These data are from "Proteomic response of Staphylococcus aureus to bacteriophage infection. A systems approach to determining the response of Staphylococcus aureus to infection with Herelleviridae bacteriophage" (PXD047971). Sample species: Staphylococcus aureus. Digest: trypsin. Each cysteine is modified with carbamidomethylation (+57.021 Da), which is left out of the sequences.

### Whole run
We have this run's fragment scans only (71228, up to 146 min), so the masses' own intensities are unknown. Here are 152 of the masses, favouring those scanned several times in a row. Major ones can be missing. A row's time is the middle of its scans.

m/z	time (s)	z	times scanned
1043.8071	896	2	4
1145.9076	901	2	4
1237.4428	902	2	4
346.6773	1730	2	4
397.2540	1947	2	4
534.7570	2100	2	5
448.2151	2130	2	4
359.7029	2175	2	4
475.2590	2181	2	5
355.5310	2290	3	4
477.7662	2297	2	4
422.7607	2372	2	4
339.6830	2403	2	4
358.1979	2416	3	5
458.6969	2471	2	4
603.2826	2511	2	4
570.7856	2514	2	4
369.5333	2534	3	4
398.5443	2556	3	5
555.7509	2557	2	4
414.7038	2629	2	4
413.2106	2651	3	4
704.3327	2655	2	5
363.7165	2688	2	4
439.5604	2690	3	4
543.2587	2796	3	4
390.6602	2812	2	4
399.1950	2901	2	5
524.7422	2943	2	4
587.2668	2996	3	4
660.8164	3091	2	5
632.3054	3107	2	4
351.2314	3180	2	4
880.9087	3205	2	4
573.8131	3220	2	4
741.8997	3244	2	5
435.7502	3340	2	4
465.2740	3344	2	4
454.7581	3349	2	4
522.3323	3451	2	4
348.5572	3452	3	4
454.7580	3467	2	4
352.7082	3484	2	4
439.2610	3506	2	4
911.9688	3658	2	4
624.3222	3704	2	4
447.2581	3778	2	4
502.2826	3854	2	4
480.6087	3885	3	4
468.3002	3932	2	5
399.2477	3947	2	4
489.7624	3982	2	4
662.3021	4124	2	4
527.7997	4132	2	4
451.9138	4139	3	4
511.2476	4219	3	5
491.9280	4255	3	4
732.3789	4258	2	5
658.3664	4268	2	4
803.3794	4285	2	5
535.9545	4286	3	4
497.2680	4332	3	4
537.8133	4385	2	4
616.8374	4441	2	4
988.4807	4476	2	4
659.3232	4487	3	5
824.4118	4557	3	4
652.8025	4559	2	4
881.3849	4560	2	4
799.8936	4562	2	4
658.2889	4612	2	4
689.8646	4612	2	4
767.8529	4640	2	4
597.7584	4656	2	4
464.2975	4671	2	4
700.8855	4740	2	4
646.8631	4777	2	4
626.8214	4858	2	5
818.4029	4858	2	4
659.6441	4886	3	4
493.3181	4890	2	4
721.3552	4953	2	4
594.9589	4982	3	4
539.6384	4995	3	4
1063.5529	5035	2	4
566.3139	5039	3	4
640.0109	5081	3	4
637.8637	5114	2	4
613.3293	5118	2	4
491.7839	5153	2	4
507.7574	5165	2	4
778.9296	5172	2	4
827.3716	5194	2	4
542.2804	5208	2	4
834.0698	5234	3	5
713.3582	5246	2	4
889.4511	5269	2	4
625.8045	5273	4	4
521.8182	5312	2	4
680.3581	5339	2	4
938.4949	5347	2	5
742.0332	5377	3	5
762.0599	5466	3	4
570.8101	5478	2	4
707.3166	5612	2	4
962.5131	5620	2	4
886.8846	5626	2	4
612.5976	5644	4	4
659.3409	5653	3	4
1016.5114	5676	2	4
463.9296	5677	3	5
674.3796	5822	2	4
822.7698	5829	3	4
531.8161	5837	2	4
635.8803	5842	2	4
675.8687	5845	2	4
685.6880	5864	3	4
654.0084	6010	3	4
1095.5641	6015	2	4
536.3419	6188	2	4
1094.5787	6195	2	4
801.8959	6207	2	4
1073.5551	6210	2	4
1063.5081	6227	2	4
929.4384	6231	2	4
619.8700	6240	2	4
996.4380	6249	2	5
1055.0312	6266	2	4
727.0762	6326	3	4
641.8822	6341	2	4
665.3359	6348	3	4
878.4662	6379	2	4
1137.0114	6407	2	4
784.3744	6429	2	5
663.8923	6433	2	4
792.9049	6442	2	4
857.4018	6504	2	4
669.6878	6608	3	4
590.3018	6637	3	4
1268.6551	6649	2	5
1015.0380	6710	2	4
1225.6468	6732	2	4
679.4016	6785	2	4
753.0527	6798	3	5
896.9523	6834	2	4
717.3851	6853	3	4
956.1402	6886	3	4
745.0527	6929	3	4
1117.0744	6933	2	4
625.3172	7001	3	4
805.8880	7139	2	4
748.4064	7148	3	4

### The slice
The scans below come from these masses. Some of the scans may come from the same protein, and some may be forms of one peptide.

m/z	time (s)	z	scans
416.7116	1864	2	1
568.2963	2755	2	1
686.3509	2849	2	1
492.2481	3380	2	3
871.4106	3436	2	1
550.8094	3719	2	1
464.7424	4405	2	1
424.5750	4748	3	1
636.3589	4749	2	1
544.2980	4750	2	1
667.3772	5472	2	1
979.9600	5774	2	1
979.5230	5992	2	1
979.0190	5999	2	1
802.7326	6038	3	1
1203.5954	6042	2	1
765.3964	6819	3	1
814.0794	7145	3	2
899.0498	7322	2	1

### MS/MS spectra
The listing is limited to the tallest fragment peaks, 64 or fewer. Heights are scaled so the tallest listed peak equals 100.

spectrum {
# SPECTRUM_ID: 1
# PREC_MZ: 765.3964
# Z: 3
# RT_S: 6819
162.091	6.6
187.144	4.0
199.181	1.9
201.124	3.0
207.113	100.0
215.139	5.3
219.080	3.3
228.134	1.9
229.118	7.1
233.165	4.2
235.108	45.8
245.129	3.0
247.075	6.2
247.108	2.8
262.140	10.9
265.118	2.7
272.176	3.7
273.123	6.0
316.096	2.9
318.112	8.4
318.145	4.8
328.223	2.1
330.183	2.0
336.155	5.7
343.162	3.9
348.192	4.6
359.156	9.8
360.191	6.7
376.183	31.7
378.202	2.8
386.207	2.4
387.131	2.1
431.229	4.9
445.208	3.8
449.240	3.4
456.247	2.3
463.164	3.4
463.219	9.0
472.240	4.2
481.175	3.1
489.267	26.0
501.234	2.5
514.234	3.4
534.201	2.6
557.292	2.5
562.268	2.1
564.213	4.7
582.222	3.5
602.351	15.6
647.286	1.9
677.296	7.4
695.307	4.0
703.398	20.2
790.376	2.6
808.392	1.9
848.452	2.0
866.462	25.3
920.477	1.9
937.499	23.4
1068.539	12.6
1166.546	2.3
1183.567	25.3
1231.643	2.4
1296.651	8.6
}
Peak assignments: nothing assigned
Ranking: no confident match
Seems to contain ions of: SFIDMAYTLLNDK/2 at m/z 765.88, with 235.11 -> b2 | 262.14 -> y2 | 348.19 -> b3 | 376.18 -> y3 | 463.22 -> b4 | 489.27 -> y4 | 602.35 -> y5 | 703.40 -> y6 | 866.46 -> y7 | 937.50 -> y8 | 1068.54 -> y9 | 1183.57 -> y10 | 1296.65 -> y11

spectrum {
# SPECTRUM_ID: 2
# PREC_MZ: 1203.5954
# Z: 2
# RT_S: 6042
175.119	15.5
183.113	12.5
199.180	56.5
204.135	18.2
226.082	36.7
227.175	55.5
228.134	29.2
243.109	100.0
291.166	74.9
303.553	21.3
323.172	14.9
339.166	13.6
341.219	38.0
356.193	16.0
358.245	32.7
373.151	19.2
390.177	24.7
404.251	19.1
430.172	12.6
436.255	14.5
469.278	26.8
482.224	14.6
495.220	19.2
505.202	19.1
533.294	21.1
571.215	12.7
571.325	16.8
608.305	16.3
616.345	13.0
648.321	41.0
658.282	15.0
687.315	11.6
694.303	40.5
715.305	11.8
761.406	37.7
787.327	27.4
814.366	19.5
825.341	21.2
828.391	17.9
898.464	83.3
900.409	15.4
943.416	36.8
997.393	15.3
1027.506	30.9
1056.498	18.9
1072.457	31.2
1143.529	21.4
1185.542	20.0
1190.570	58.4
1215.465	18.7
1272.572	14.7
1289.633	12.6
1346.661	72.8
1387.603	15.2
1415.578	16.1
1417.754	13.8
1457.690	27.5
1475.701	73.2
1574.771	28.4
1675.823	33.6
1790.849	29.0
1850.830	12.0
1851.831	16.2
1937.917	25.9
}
Peak assignments: 199.18 -> a2 | 204.14 -> y2 | 227.18 -> b2 | 228.13 -> internal LN | 243.11 -> internal NQ | 291.17 -> y3 | 341.22 -> b3 | 356.19 -> internal LNQ | 390.18 -> internal NQF | 404.25 -> y4 | 430.17 -> internal YEH | 469.28 -> b4 | 495.22 -> internal EHLD | 505.20 -> internal NQFD | 533.29 -> y5 | 616.35 -> b5 | 648.32 -> y6 | 761.41 -> y7 | 898.46 -> y8 | 1027.51 -> y9 | 1190.57 -> y10 | 1289.63 -> y11 | 1346.66 -> y12 | 1457.69 -> y13-H2O | 1475.70 -> y13 | 1574.77 -> y14 | 1675.82 -> y15 | 1790.85 -> y16 | 1937.92 -> y17
Ranking:
* LLNQFDTVEGVYEHLDEISGK, 99%

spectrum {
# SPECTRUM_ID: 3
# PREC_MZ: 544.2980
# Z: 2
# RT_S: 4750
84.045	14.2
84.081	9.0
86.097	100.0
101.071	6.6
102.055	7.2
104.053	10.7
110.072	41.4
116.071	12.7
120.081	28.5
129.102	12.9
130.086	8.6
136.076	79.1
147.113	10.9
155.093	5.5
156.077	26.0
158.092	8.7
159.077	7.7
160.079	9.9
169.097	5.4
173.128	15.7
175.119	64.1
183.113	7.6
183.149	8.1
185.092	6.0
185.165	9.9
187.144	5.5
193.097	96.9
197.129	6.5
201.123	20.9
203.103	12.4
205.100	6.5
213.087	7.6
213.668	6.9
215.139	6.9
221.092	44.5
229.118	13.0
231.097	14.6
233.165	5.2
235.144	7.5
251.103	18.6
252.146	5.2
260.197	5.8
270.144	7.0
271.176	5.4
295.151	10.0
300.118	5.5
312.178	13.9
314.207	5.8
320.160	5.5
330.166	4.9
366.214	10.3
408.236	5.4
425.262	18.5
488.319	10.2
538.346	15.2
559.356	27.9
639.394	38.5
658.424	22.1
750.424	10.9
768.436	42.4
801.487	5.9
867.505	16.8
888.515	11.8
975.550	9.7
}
Peak assignments: 84.05 -> imm. E-H2O | 86.10 -> imm. L/I | 102.06 -> imm. E | 110.07 -> imm. H | 136.08 -> imm. Y | 158.09 -> y1-NH3 | 175.12 -> y1 | 187.14 -> internal TL-CO | 193.10 -> a2 | 197.13 -> internal TL-H2O | 201.12 -> internal VE-CO | 203.10 -> internal ET-CO | 213.09 -> internal ET-H2O | 215.14 -> internal TL | 221.09 -> b2 | 229.12 -> internal VE | 231.10 -> internal ET | 295.15 -> y2-NH3 | 312.18 -> y2 | 320.16 -> b3 | 330.17 -> internal VET | 408.24 -> y3-NH3 | 425.26 -> y3 | 538.35 -> y4 | 639.39 -> y5 | 750.42 -> y6-H2O | 768.44 -> y6 | 867.51 -> y7
Ranking:
* GYVETLLHR, 99%

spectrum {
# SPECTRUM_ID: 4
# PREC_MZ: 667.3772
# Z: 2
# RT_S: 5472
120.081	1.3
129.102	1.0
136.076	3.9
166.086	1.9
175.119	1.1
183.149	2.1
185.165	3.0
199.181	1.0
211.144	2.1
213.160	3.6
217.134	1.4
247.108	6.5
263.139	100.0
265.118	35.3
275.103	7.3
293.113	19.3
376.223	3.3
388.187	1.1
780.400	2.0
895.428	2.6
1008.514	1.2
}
Peak assignments: 120.08 -> imm. F | 175.12 -> y1 | 185.17 -> a2 | 213.16 -> b2 | 780.40 -> y7 | 895.43 -> y8 | 1008.51 -> y9
Ranking:
* LVLIDGNSLSFR, 90%

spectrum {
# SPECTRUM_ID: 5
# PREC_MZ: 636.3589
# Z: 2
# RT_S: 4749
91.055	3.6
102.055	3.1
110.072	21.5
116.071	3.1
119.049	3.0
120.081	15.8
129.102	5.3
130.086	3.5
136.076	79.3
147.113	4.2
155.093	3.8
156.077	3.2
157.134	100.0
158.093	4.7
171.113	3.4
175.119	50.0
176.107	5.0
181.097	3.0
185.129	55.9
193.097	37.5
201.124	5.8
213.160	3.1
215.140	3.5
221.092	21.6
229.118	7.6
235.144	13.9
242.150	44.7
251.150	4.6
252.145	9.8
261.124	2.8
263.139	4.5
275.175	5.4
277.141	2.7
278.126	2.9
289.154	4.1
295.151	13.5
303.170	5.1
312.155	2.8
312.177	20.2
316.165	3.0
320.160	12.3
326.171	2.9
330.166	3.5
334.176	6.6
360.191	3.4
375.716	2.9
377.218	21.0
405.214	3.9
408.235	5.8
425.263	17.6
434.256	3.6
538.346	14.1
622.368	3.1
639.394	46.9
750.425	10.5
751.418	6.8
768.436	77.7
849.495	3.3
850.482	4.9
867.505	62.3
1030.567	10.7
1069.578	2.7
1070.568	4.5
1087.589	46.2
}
Against scan 3, this peptide measures about 184.12 Da heavier. The peaks in common include that scan's y1, y2, y3, y4, y5, y6 and y7. Shifted by that mass: scan 3's b2 to 405.21 (b4 here).
Peak assignments: 102.06 -> imm. E | 110.07 -> imm. H | 136.08 -> imm. Y | 157.13 -> a2 | 158.09 -> y1-NH3 | 171.11 -> internal LG | 175.12 -> y1 | 185.13 -> b2 | 193.10 -> internal GY-CO | 201.12 -> internal VE-CO | 215.14 -> internal TL | 221.09 -> internal GY | 229.12 -> internal VE | 235.14 -> internal YV-CO | 242.15 -> b3 | 251.15 -> internal LH | 263.14 -> internal YV | 295.15 -> y2-NH3 | 312.16 -> internal VET-H2O | 312.18 -> y2 | 320.16 -> internal GYV | 330.17 -> internal VET | 334.18 -> internal LGY | 375.72 -> y6-H2O++ | 377.22 -> a4 | 405.21 -> b4 | 408.24 -> y3-NH3 | 425.26 -> y3 | 434.26 -> y7++ | 538.35 -> y4 | 622.37 -> y5-NH3 | 639.39 -> y5 | 750.43 -> y6-H2O | 768.44 -> y6 | 849.50 -> y7-H2O | 850.48 -> y7-NH3 | 867.51 -> y7 | 1030.57 -> y8 | 1069.58 -> y9-H2O | 1070.57 -> y9-NH3 | 1087.59 -> y9
Ranking:
* ALGYVETLLHR, 99%

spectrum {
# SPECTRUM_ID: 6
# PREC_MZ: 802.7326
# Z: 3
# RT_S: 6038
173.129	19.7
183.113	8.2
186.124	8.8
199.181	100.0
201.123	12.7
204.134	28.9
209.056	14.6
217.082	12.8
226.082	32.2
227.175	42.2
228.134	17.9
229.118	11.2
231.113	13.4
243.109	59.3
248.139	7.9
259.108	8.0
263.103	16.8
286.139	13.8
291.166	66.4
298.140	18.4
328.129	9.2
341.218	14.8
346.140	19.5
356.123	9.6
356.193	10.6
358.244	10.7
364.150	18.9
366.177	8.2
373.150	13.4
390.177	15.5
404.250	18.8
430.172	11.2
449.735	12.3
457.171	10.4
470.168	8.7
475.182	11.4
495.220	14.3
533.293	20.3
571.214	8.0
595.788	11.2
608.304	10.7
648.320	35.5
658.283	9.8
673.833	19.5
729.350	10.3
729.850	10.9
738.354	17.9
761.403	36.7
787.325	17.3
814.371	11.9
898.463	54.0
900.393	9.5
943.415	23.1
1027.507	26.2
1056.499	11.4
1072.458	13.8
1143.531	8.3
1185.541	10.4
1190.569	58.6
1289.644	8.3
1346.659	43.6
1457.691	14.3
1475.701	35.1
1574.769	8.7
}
Same neutral mass as scan 2, in a different charge state and at about the same time. The peaks in common include scan 2's y7, y8, y9, y10, y11, y12, y13 and y14.
Peak assignments: 173.13 -> internal TV-CO | 183.11 -> internal TV-H2O | 186.12 -> y2-H2O | 199.18 -> a2 | 201.12 -> internal TV | 204.13 -> y2 | 217.08 -> internal DT | 227.18 -> b2 | 228.13 -> internal LN | 229.12 -> internal VE | 243.11 -> internal NQ | 263.10 -> internal FD | 286.14 -> internal VEG | 291.17 -> y3 | 341.22 -> b3 | 346.14 -> internal FDT-H2O | 356.19 -> internal LNQ | 364.15 -> internal FDT | 366.18 -> internal HLD | 390.18 -> internal NQF | 404.25 -> y4 | 430.17 -> internal YEH | 449.74 -> y8++ | 495.22 -> internal EHLD | 533.29 -> y5 | 595.79 -> y10++ | 648.32 -> y6 | 673.83 -> y12++ | 729.35 -> y13-H2O++ | 729.85 -> y13-H2O++ M+1 | 738.35 -> y13++ | 761.40 -> y7 | 898.46 -> y8 | 1027.51 -> y9 | 1190.57 -> y10 | 1289.64 -> y11 | 1346.66 -> y12 | 1457.69 -> y13-H2O | 1475.70 -> y13 | 1574.77 -> y14
Ranking:
* LLNQFDTVEGVYEHLDEISGK, 99%

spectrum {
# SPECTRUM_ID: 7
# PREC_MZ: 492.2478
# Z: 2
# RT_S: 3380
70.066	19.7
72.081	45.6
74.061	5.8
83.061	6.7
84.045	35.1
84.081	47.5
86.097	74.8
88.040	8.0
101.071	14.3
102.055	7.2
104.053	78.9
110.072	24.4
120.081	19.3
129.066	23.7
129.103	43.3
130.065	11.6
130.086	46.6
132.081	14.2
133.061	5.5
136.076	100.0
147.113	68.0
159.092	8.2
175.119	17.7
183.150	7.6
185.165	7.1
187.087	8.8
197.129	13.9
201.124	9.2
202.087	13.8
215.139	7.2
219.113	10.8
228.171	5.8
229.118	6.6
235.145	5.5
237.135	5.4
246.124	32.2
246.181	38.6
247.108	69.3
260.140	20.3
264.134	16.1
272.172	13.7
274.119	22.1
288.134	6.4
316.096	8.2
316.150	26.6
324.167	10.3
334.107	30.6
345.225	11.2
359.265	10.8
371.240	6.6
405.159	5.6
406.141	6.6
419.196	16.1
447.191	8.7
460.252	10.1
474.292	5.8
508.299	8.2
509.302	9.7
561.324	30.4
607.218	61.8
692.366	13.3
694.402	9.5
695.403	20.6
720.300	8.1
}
Peak assignments: 72.08 -> imm. V | 84.05 -> imm. Q-NH3 | 84.08 -> imm. K-NH3 | 86.10 -> imm. L/I | 88.04 -> imm. D | 101.07 -> a1 | 104.05 -> imm. M | 129.10 -> y1-H2O | 130.09 -> y1-NH3 | 136.08 -> imm. Y | 147.11 -> y1 | 201.12 -> internal DI-CO | 228.17 -> y2-H2O | 229.12 -> internal DI | 246.18 -> y2 | 264.13 -> a2 | 274.12 -> b2-H2O | 316.10 -> internal MSD-H2O | 316.15 -> internal SDI | 334.11 -> internal MSD | 359.27 -> y3 | 405.16 -> b3-H2O | 406.14 -> b3-NH3 | 447.19 -> internal MSDI | 474.29 -> y4 | 561.32 -> y5 | 607.22 -> b5-H2O | 692.37 -> y6 | 720.30 -> b6-H2O
Ranking:
* QYMSDIVK, 99%

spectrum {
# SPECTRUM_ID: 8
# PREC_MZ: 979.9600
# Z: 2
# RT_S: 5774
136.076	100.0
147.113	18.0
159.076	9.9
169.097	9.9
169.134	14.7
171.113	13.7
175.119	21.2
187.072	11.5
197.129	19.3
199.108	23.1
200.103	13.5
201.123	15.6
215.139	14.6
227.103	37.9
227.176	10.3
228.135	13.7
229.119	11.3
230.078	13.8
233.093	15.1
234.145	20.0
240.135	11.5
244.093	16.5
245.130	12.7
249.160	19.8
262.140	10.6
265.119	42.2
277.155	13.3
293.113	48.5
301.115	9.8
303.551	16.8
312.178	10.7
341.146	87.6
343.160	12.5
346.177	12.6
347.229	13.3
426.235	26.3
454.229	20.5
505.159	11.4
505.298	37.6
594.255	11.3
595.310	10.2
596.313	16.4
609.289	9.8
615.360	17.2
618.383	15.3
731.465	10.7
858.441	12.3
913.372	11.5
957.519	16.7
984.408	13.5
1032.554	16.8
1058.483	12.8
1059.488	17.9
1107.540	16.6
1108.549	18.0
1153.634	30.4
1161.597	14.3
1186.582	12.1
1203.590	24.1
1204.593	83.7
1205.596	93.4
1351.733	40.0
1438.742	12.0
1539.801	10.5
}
Peak assignments: 136.08 -> imm. Y | 147.11 -> y1 | 234.15 -> y2 | 265.12 -> a2 | 293.11 -> b2 | 343.16 -> internal LDN | 347.23 -> y3 | 505.30 -> y5 | 618.38 -> y6 | 731.47 -> y7 | 1032.55 -> y10 | 1161.60 -> y11
Ranking:
* YELDNYEADDIIGTLSK, 90%

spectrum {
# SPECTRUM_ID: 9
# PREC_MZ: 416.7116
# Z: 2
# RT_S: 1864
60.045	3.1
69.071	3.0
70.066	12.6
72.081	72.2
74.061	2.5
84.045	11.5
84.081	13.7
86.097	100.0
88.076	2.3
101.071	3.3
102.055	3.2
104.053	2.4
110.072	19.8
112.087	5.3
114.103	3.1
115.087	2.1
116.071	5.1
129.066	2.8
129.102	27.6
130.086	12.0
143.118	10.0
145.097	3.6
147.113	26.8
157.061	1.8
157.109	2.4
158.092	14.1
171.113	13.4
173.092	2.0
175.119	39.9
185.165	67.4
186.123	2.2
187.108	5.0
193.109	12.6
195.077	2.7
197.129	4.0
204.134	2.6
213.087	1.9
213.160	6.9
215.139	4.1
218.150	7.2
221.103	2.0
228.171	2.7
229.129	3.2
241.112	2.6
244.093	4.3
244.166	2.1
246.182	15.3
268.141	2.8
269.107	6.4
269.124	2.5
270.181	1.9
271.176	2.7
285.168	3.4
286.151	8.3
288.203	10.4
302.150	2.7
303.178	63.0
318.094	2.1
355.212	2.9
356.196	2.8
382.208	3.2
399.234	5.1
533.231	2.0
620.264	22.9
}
Peak assignments: nothing assigned
Ranking: unknown

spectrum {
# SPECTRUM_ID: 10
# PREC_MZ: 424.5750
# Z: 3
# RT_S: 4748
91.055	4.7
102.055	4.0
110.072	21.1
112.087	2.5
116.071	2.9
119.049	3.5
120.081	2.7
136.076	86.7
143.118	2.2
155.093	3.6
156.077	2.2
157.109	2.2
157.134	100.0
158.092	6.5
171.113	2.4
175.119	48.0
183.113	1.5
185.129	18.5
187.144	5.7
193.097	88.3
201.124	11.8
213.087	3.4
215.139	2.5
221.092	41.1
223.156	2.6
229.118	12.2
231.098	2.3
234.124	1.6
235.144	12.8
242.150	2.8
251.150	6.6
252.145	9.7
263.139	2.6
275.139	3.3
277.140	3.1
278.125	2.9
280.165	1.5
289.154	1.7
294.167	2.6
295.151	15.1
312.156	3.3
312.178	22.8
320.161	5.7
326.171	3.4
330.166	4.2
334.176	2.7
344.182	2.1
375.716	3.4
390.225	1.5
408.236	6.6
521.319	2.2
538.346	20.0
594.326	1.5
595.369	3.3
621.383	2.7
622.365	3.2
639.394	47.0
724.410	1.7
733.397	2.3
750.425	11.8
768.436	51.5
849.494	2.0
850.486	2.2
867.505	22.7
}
Same neutral mass as scan 5, in a different charge state and at about the same time. The peaks in common include that scan's b2, b3, y1, y2, y4, y5, y6 and y7.
Peak assignments: 102.06 -> imm. E | 110.07 -> imm. H | 112.09 -> imm. R-NH3 | 136.08 -> imm. Y | 143.12 -> internal LG-CO | 157.11 -> y1-H2O | 157.13 -> a2 | 158.09 -> y1-NH3 | 171.11 -> internal LG | 175.12 -> y1 | 185.13 -> b2 | 187.14 -> internal TL-CO | 193.10 -> internal GY-CO | 201.12 -> internal VE-CO | 213.09 -> internal ET-H2O | 215.14 -> internal TL | 221.09 -> internal GY | 223.16 -> internal LH-CO | 229.12 -> internal VE | 231.10 -> internal ET | 235.14 -> internal YV-CO | 242.15 -> b3 | 251.15 -> internal LH | 263.14 -> internal YV | 294.17 -> y2-H2O | 295.15 -> y2-NH3 | 312.16 -> internal VET-H2O | 312.18 -> y2 | 320.16 -> internal GYV | 326.17 -> internal ETL-H2O | 330.17 -> internal VET | 334.18 -> internal LGY | 344.18 -> internal ETL | 375.72 -> y6-H2O++ | 408.24 -> y3-NH3 | 521.32 -> y4-NH3 | 538.35 -> y4 | 621.38 -> y5-H2O | 622.37 -> y5-NH3 | 639.39 -> y5 | 750.43 -> y6-H2O | 768.44 -> y6 | 849.49 -> y7-H2O | 850.49 -> y7-NH3 | 867.51 -> y7
Ranking:
* ALGYVETLLHR, 99%

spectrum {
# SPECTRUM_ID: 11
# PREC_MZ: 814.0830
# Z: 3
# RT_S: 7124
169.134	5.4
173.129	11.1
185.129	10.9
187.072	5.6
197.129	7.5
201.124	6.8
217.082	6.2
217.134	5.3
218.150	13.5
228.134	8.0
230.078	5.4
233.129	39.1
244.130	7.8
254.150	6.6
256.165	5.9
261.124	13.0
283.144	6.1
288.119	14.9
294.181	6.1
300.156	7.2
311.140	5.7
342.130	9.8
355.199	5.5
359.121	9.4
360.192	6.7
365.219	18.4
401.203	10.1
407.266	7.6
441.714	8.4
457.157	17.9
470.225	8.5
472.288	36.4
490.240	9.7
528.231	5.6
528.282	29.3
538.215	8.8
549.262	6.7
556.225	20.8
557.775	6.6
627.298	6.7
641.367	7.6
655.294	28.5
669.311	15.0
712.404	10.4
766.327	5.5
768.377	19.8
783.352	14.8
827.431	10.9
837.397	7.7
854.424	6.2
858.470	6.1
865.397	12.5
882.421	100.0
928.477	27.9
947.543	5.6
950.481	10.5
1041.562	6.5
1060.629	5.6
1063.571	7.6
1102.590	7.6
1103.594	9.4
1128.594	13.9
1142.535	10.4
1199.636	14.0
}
Peak assignments: 169.13 -> a2 | 185.13 -> internal AI | 187.07 -> internal DA | 197.13 -> b2 | 201.12 -> y2-NH3 | 217.08 -> internal TD | 218.15 -> y2 | 228.13 -> internal LN | 233.13 -> internal PY-CO | 261.12 -> internal PY | 283.14 -> internal YF-CO | 288.12 -> internal TDA | 300.16 -> internal DAI | 311.14 -> internal YF | 342.13 -> internal PED | 360.19 -> internal PYV | 365.22 -> y3 | 401.20 -> internal ITDA | 457.16 -> internal PEDD | 528.23 -> a5 | 528.28 -> y4 | 538.22 -> b5-H2O | 556.23 -> b5 | 627.30 -> a6 | 641.37 -> y5 | 655.29 -> b6 | 669.31 -> internal PEDDVL | 712.40 -> y6 | 768.38 -> b7 | 827.43 -> y7 | 854.42 -> a8 | 865.40 -> b8-NH3 | 882.42 -> b8 | 928.48 -> y8 | 1041.56 -> y9 | 1128.59 -> y10 | 1142.54 -> b10 | 1199.64 -> y11
Ranking:
* VPEDDVLNPYVASITDAIYFAK, 99%

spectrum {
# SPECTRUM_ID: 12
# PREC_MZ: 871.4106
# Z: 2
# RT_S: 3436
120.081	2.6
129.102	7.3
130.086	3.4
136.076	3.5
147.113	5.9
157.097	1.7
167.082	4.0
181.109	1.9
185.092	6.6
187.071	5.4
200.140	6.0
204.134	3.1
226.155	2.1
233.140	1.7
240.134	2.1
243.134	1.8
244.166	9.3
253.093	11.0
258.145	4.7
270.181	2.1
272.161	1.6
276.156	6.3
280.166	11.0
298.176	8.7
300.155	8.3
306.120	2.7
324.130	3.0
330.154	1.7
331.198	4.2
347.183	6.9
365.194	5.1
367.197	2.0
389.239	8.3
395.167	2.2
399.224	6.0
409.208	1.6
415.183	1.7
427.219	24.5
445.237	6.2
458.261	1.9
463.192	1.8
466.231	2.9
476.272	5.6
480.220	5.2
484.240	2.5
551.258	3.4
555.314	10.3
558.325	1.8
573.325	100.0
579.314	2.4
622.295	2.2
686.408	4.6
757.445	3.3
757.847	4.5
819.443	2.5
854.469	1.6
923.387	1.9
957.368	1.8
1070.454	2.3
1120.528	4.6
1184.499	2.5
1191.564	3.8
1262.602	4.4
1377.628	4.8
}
Peak assignments: 120.08 -> imm. F | 129.10 -> y1-H2O | 130.09 -> y1-NH3 | 147.11 -> y1 | 200.14 -> a2 | 226.16 -> y2-H2O | 244.17 -> y2 | 324.13 -> internal HDA | 331.20 -> y3 | 347.18 -> b3-H2O | 365.19 -> b3 | 395.17 -> internal HDAA | 445.24 -> y4 | 463.19 -> b4-NH3 | 480.22 -> b4 | 551.26 -> b5 | 558.33 -> y5 | 622.30 -> b6 | 757.85 -> y14++ | 819.44 -> y7 | 923.39 -> b9 | 1070.45 -> b10 | 1120.53 -> y10 | 1184.50 -> b11 | 1191.56 -> y11 | 1262.60 -> y12 | 1377.63 -> y13
Ranking:
* NIHDAAGEDFNINSPK, 99%

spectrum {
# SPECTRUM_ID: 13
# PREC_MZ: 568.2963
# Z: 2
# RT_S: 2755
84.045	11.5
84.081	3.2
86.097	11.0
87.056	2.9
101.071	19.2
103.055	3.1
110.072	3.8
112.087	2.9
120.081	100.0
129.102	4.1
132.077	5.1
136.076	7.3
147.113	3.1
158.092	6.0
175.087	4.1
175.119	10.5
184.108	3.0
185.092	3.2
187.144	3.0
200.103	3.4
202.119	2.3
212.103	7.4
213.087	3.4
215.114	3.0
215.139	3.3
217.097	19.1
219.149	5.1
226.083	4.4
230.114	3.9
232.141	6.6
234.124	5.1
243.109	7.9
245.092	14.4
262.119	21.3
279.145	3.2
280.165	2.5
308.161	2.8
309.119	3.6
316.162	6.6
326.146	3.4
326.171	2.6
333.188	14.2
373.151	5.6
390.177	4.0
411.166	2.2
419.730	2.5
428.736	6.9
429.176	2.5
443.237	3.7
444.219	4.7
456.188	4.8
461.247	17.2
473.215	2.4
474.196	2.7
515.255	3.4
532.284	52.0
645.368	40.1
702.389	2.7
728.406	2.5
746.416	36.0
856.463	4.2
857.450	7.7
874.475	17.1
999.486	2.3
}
Peak assignments: 84.05 -> imm. Q-NH3 | 86.10 -> imm. L/I | 87.06 -> imm. N | 101.07 -> imm. Q | 112.09 -> imm. R-NH3 | 120.08 -> imm. F | 158.09 -> y1-NH3 | 175.12 -> y1 | 187.14 -> internal TL-CO | 200.10 -> internal AQ | 202.12 -> internal QT-CO | 212.10 -> internal QT-H2O | 215.11 -> y2-NH3 | 215.14 -> internal TL | 230.11 -> internal QT | 232.14 -> y2 | 234.12 -> a2 | 243.11 -> internal NQ | 245.09 -> b2-NH3 | 262.12 -> b2 | 316.16 -> y3-NH3 | 333.19 -> y3 | 373.15 -> b3-NH3 | 390.18 -> b3 | 428.74 -> y8-H2O++ | 443.24 -> y4-H2O | 444.22 -> y4-NH3 | 461.25 -> y4 | 473.22 -> b4-H2O | 474.20 -> b4-NH3 | 515.26 -> y5-NH3 | 532.28 -> y5 | 645.37 -> y6 | 728.41 -> y7-H2O | 746.42 -> y7 | 856.46 -> y8-H2O | 857.45 -> y8-NH3 | 874.48 -> y8
Ranking:
* FNQTLAQTGR, 99%

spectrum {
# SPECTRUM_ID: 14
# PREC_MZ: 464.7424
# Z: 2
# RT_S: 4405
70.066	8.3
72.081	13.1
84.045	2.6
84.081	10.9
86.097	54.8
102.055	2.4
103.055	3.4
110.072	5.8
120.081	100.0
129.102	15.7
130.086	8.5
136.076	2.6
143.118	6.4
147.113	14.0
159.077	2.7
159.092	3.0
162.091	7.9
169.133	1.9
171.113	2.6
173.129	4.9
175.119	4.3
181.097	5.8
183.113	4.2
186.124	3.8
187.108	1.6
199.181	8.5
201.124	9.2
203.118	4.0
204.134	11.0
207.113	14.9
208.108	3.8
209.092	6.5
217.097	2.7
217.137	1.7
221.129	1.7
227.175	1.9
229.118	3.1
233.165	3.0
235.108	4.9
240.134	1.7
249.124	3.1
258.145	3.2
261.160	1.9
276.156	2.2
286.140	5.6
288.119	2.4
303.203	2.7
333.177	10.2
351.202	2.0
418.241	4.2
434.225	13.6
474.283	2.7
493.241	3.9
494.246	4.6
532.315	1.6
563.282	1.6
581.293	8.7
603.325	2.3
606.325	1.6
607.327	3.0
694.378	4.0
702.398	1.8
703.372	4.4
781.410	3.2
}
Peak assignments: 84.05 -> imm. E-H2O | 84.08 -> imm. K-NH3 | 86.10 -> imm. L/I | 102.06 -> imm. E | 120.08 -> imm. F | 129.10 -> y1-H2O | 130.09 -> y1-NH3 | 147.11 -> y1 | 159.08 -> internal TG | 173.13 -> internal SL-CO | 183.11 -> internal SL-H2O | 201.12 -> internal SL | 207.11 -> a2 | 217.10 -> b2-H2O | 221.13 -> internal FT-CO | 233.17 -> internal LF-CO | 235.11 -> b2 | 249.12 -> internal FT | 258.15 -> y2-H2O | 261.16 -> internal LF | 276.16 -> y2 | 288.12 -> internal TGE | 333.18 -> y3 | 434.23 -> y4 | 563.28 -> y5-H2O | 581.29 -> y5 | 694.38 -> y6 | 781.41 -> y7
Ranking:
* FSLFTGEK, 99%

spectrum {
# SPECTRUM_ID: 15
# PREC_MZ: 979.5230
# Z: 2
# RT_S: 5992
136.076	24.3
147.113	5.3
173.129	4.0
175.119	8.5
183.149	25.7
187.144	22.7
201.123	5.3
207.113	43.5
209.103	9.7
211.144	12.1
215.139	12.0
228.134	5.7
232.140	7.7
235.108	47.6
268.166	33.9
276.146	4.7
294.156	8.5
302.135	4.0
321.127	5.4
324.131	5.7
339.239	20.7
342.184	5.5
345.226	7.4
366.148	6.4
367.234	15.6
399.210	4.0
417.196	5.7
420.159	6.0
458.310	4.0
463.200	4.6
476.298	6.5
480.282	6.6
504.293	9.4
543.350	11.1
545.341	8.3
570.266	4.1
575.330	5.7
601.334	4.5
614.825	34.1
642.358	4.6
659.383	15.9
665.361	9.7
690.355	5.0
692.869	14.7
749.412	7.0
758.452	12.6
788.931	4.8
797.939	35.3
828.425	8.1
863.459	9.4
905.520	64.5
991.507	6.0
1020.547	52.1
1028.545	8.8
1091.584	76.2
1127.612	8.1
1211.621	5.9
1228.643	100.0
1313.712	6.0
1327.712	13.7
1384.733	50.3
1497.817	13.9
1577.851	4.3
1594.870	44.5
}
Peak assignments: 136.08 -> imm. Y | 147.11 -> y1 | 187.14 -> a2 | 215.14 -> b2 | 417.20 -> b4 | 480.28 -> y4 | 665.36 -> y6 | 828.43 -> y7 | 1028.55 -> y9 | 1127.61 -> y10 | 1313.71 -> y12
Ranking:
* TISDVQSVVSLYGQSFVK as its M+1 isotope, 75%

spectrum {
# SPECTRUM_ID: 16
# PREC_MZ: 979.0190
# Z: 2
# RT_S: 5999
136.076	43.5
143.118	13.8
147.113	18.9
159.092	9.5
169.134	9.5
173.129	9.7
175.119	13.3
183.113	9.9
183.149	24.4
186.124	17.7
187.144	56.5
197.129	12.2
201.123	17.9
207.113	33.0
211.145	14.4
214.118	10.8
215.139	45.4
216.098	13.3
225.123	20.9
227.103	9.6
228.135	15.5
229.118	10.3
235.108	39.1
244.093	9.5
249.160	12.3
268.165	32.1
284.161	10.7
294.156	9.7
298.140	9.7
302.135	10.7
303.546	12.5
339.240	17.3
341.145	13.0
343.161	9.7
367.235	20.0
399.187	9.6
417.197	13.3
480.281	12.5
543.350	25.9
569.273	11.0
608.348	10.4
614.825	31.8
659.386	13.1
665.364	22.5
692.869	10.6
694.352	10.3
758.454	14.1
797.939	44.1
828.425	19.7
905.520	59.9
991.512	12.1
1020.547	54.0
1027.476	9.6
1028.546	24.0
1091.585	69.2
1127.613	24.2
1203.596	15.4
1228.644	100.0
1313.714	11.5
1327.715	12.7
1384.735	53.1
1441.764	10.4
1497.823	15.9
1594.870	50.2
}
Peak assignments: 136.08 -> imm. Y | 147.11 -> y1 | 187.14 -> a2 | 197.13 -> b2-H2O | 215.14 -> b2 | 284.16 -> b3-H2O | 302.14 -> internal SDV | 343.16 -> internal DVQ | 399.19 -> b4-H2O | 417.20 -> b4 | 480.28 -> y4 | 608.35 -> y5 | 665.36 -> y6 | 828.43 -> y7 | 1028.55 -> y9 | 1127.61 -> y10 | 1313.71 -> y12 | 1441.76 -> y13
Ranking:
* TISDVQSVVSLYGQSFVK, 99%

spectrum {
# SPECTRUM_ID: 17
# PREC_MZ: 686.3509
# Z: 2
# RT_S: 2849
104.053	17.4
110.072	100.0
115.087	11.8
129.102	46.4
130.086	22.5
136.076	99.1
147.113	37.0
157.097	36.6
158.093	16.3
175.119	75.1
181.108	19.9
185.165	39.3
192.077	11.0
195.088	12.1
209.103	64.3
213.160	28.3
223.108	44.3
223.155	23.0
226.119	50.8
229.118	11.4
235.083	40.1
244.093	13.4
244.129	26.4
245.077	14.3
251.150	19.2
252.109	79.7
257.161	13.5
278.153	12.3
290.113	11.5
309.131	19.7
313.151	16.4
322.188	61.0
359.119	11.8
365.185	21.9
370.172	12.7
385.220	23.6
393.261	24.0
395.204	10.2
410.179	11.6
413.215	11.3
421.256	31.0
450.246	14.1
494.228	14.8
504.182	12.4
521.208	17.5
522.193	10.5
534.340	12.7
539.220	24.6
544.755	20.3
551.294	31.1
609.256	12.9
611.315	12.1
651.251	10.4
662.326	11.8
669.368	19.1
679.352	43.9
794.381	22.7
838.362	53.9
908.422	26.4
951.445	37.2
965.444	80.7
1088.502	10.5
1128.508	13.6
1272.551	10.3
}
Peak assignments: 104.05 -> imm. M | 110.07 -> imm. H | 129.10 -> y1-H2O | 130.09 -> y1-NH3 | 147.11 -> y1 | 185.17 -> a2 | 213.16 -> b2 | 278.15 -> y2 | 322.19 -> internal LAH | 365.19 -> y3 | 393.26 -> a4 | 421.26 -> b4 | 494.23 -> y4 | 534.34 -> b5 | 544.76 -> y9++ | 609.26 -> y5 | 838.36 -> y7 | 951.45 -> y8 | 1088.50 -> y9
Ranking:
* VLAHITQDESMK, 99%

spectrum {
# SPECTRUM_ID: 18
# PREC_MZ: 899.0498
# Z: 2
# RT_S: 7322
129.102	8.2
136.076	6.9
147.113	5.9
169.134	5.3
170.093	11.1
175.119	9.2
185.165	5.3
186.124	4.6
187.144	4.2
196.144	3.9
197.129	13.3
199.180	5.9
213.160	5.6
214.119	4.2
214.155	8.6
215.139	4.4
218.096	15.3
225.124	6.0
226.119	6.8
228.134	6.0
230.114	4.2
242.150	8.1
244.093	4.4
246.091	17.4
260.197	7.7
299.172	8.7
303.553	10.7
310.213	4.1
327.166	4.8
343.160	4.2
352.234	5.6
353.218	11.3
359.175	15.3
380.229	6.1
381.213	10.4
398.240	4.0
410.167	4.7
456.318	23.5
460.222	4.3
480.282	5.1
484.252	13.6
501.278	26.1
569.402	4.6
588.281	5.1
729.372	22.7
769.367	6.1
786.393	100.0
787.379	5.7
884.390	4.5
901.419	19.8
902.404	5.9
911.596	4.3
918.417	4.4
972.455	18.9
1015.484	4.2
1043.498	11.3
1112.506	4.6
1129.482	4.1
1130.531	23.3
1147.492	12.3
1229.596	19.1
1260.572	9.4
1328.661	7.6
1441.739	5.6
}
Peak assignments: 129.10 -> y1-H2O | 147.11 -> y1 | 214.16 -> a2 | 225.12 -> b2-NH3 | 242.15 -> b2 | 260.20 -> y2 | 299.17 -> b3 | 380.23 -> b4-H2O | 381.21 -> b4-NH3 | 398.24 -> b4 | 456.32 -> y4 | 480.28 -> b5-NH3 | 569.40 -> y5 | 911.60 -> y8
Ranking:
* QLGVVLFETLQLPVIK, 99%

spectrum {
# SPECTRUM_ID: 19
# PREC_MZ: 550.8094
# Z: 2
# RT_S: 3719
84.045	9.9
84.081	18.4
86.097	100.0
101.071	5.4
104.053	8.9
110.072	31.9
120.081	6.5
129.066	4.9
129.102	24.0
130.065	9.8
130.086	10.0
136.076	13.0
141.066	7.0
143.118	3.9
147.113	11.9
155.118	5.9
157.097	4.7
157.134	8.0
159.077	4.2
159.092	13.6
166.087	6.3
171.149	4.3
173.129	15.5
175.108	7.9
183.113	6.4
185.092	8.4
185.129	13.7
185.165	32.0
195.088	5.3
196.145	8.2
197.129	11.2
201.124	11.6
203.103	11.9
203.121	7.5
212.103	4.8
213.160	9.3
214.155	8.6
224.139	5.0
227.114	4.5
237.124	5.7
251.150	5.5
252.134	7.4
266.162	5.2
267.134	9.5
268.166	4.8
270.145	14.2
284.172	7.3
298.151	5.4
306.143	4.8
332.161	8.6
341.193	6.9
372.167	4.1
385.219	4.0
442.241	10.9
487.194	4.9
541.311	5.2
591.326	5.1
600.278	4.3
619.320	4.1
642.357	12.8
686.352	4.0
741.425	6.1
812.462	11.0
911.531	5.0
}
Peak assignments: 84.05 -> imm. Q-NH3 | 84.08 -> imm. K-NH3 | 86.10 -> imm. L/I | 101.07 -> a1 | 110.07 -> imm. H | 129.10 -> y1-H2O | 130.09 -> y1-NH3 | 136.08 -> imm. Y | 147.11 -> y1 | 214.16 -> a2 | 224.14 -> b2-H2O | 372.17 -> internal AYH | 487.19 -> internal DAYH | 686.35 -> b6-H2O
Ranking:
* QLLDAYHIK, 55%

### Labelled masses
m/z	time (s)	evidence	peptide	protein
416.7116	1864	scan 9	unknown	-
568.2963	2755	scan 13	FNQTLAQTGR	polA
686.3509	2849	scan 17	VLAHITQDESMK	polA
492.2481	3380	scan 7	QYMSDIVK	polA
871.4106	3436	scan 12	NIHDAAGEDFNINSPK	polA
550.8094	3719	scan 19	QLLDAYHIK (uncertain)	polA, if the peptide is right
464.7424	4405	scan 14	FSLFTGEK	polA
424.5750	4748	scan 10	ALGYVETLLHR	polA
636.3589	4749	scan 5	ALGYVETLLHR	polA
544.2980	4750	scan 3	GYVETLLHR	polA
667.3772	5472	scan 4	LVLIDGNSLSFR	polA
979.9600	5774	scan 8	YELDNYEADDIIGTLSK	polA
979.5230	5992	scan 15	TISDVQSVVSLYGQSFVK as its M+1 isotope (uncertain)	polA, if the peptide is right
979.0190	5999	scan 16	TISDVQSVVSLYGQSFVK	polA
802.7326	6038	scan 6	LLNQFDTVEGVYEHLDEISGK	polA
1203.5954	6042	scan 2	LLNQFDTVEGVYEHLDEISGK	polA
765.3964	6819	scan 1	unknown	-
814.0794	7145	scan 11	VPEDDVLNPYVASITDAIYFAK	polA
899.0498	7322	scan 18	QLGVVLFETLQLPVIK	polA

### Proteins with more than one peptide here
- Scans 2, 3, 4, 5, 6, 7, 8, 10, 11, 12, 13, 14, 16, 17 and 18: 13 peptides of DNA polymerase I (polA, A0A6G4J5E2). These scans cover residues 4-15, 102-118, 204-224, 336-343, 407-424, 438-459, 518-549, 606-615, 661-672, 748-755 and 759-769 of its 876 residues. Scans 15 and 19 may belong here too.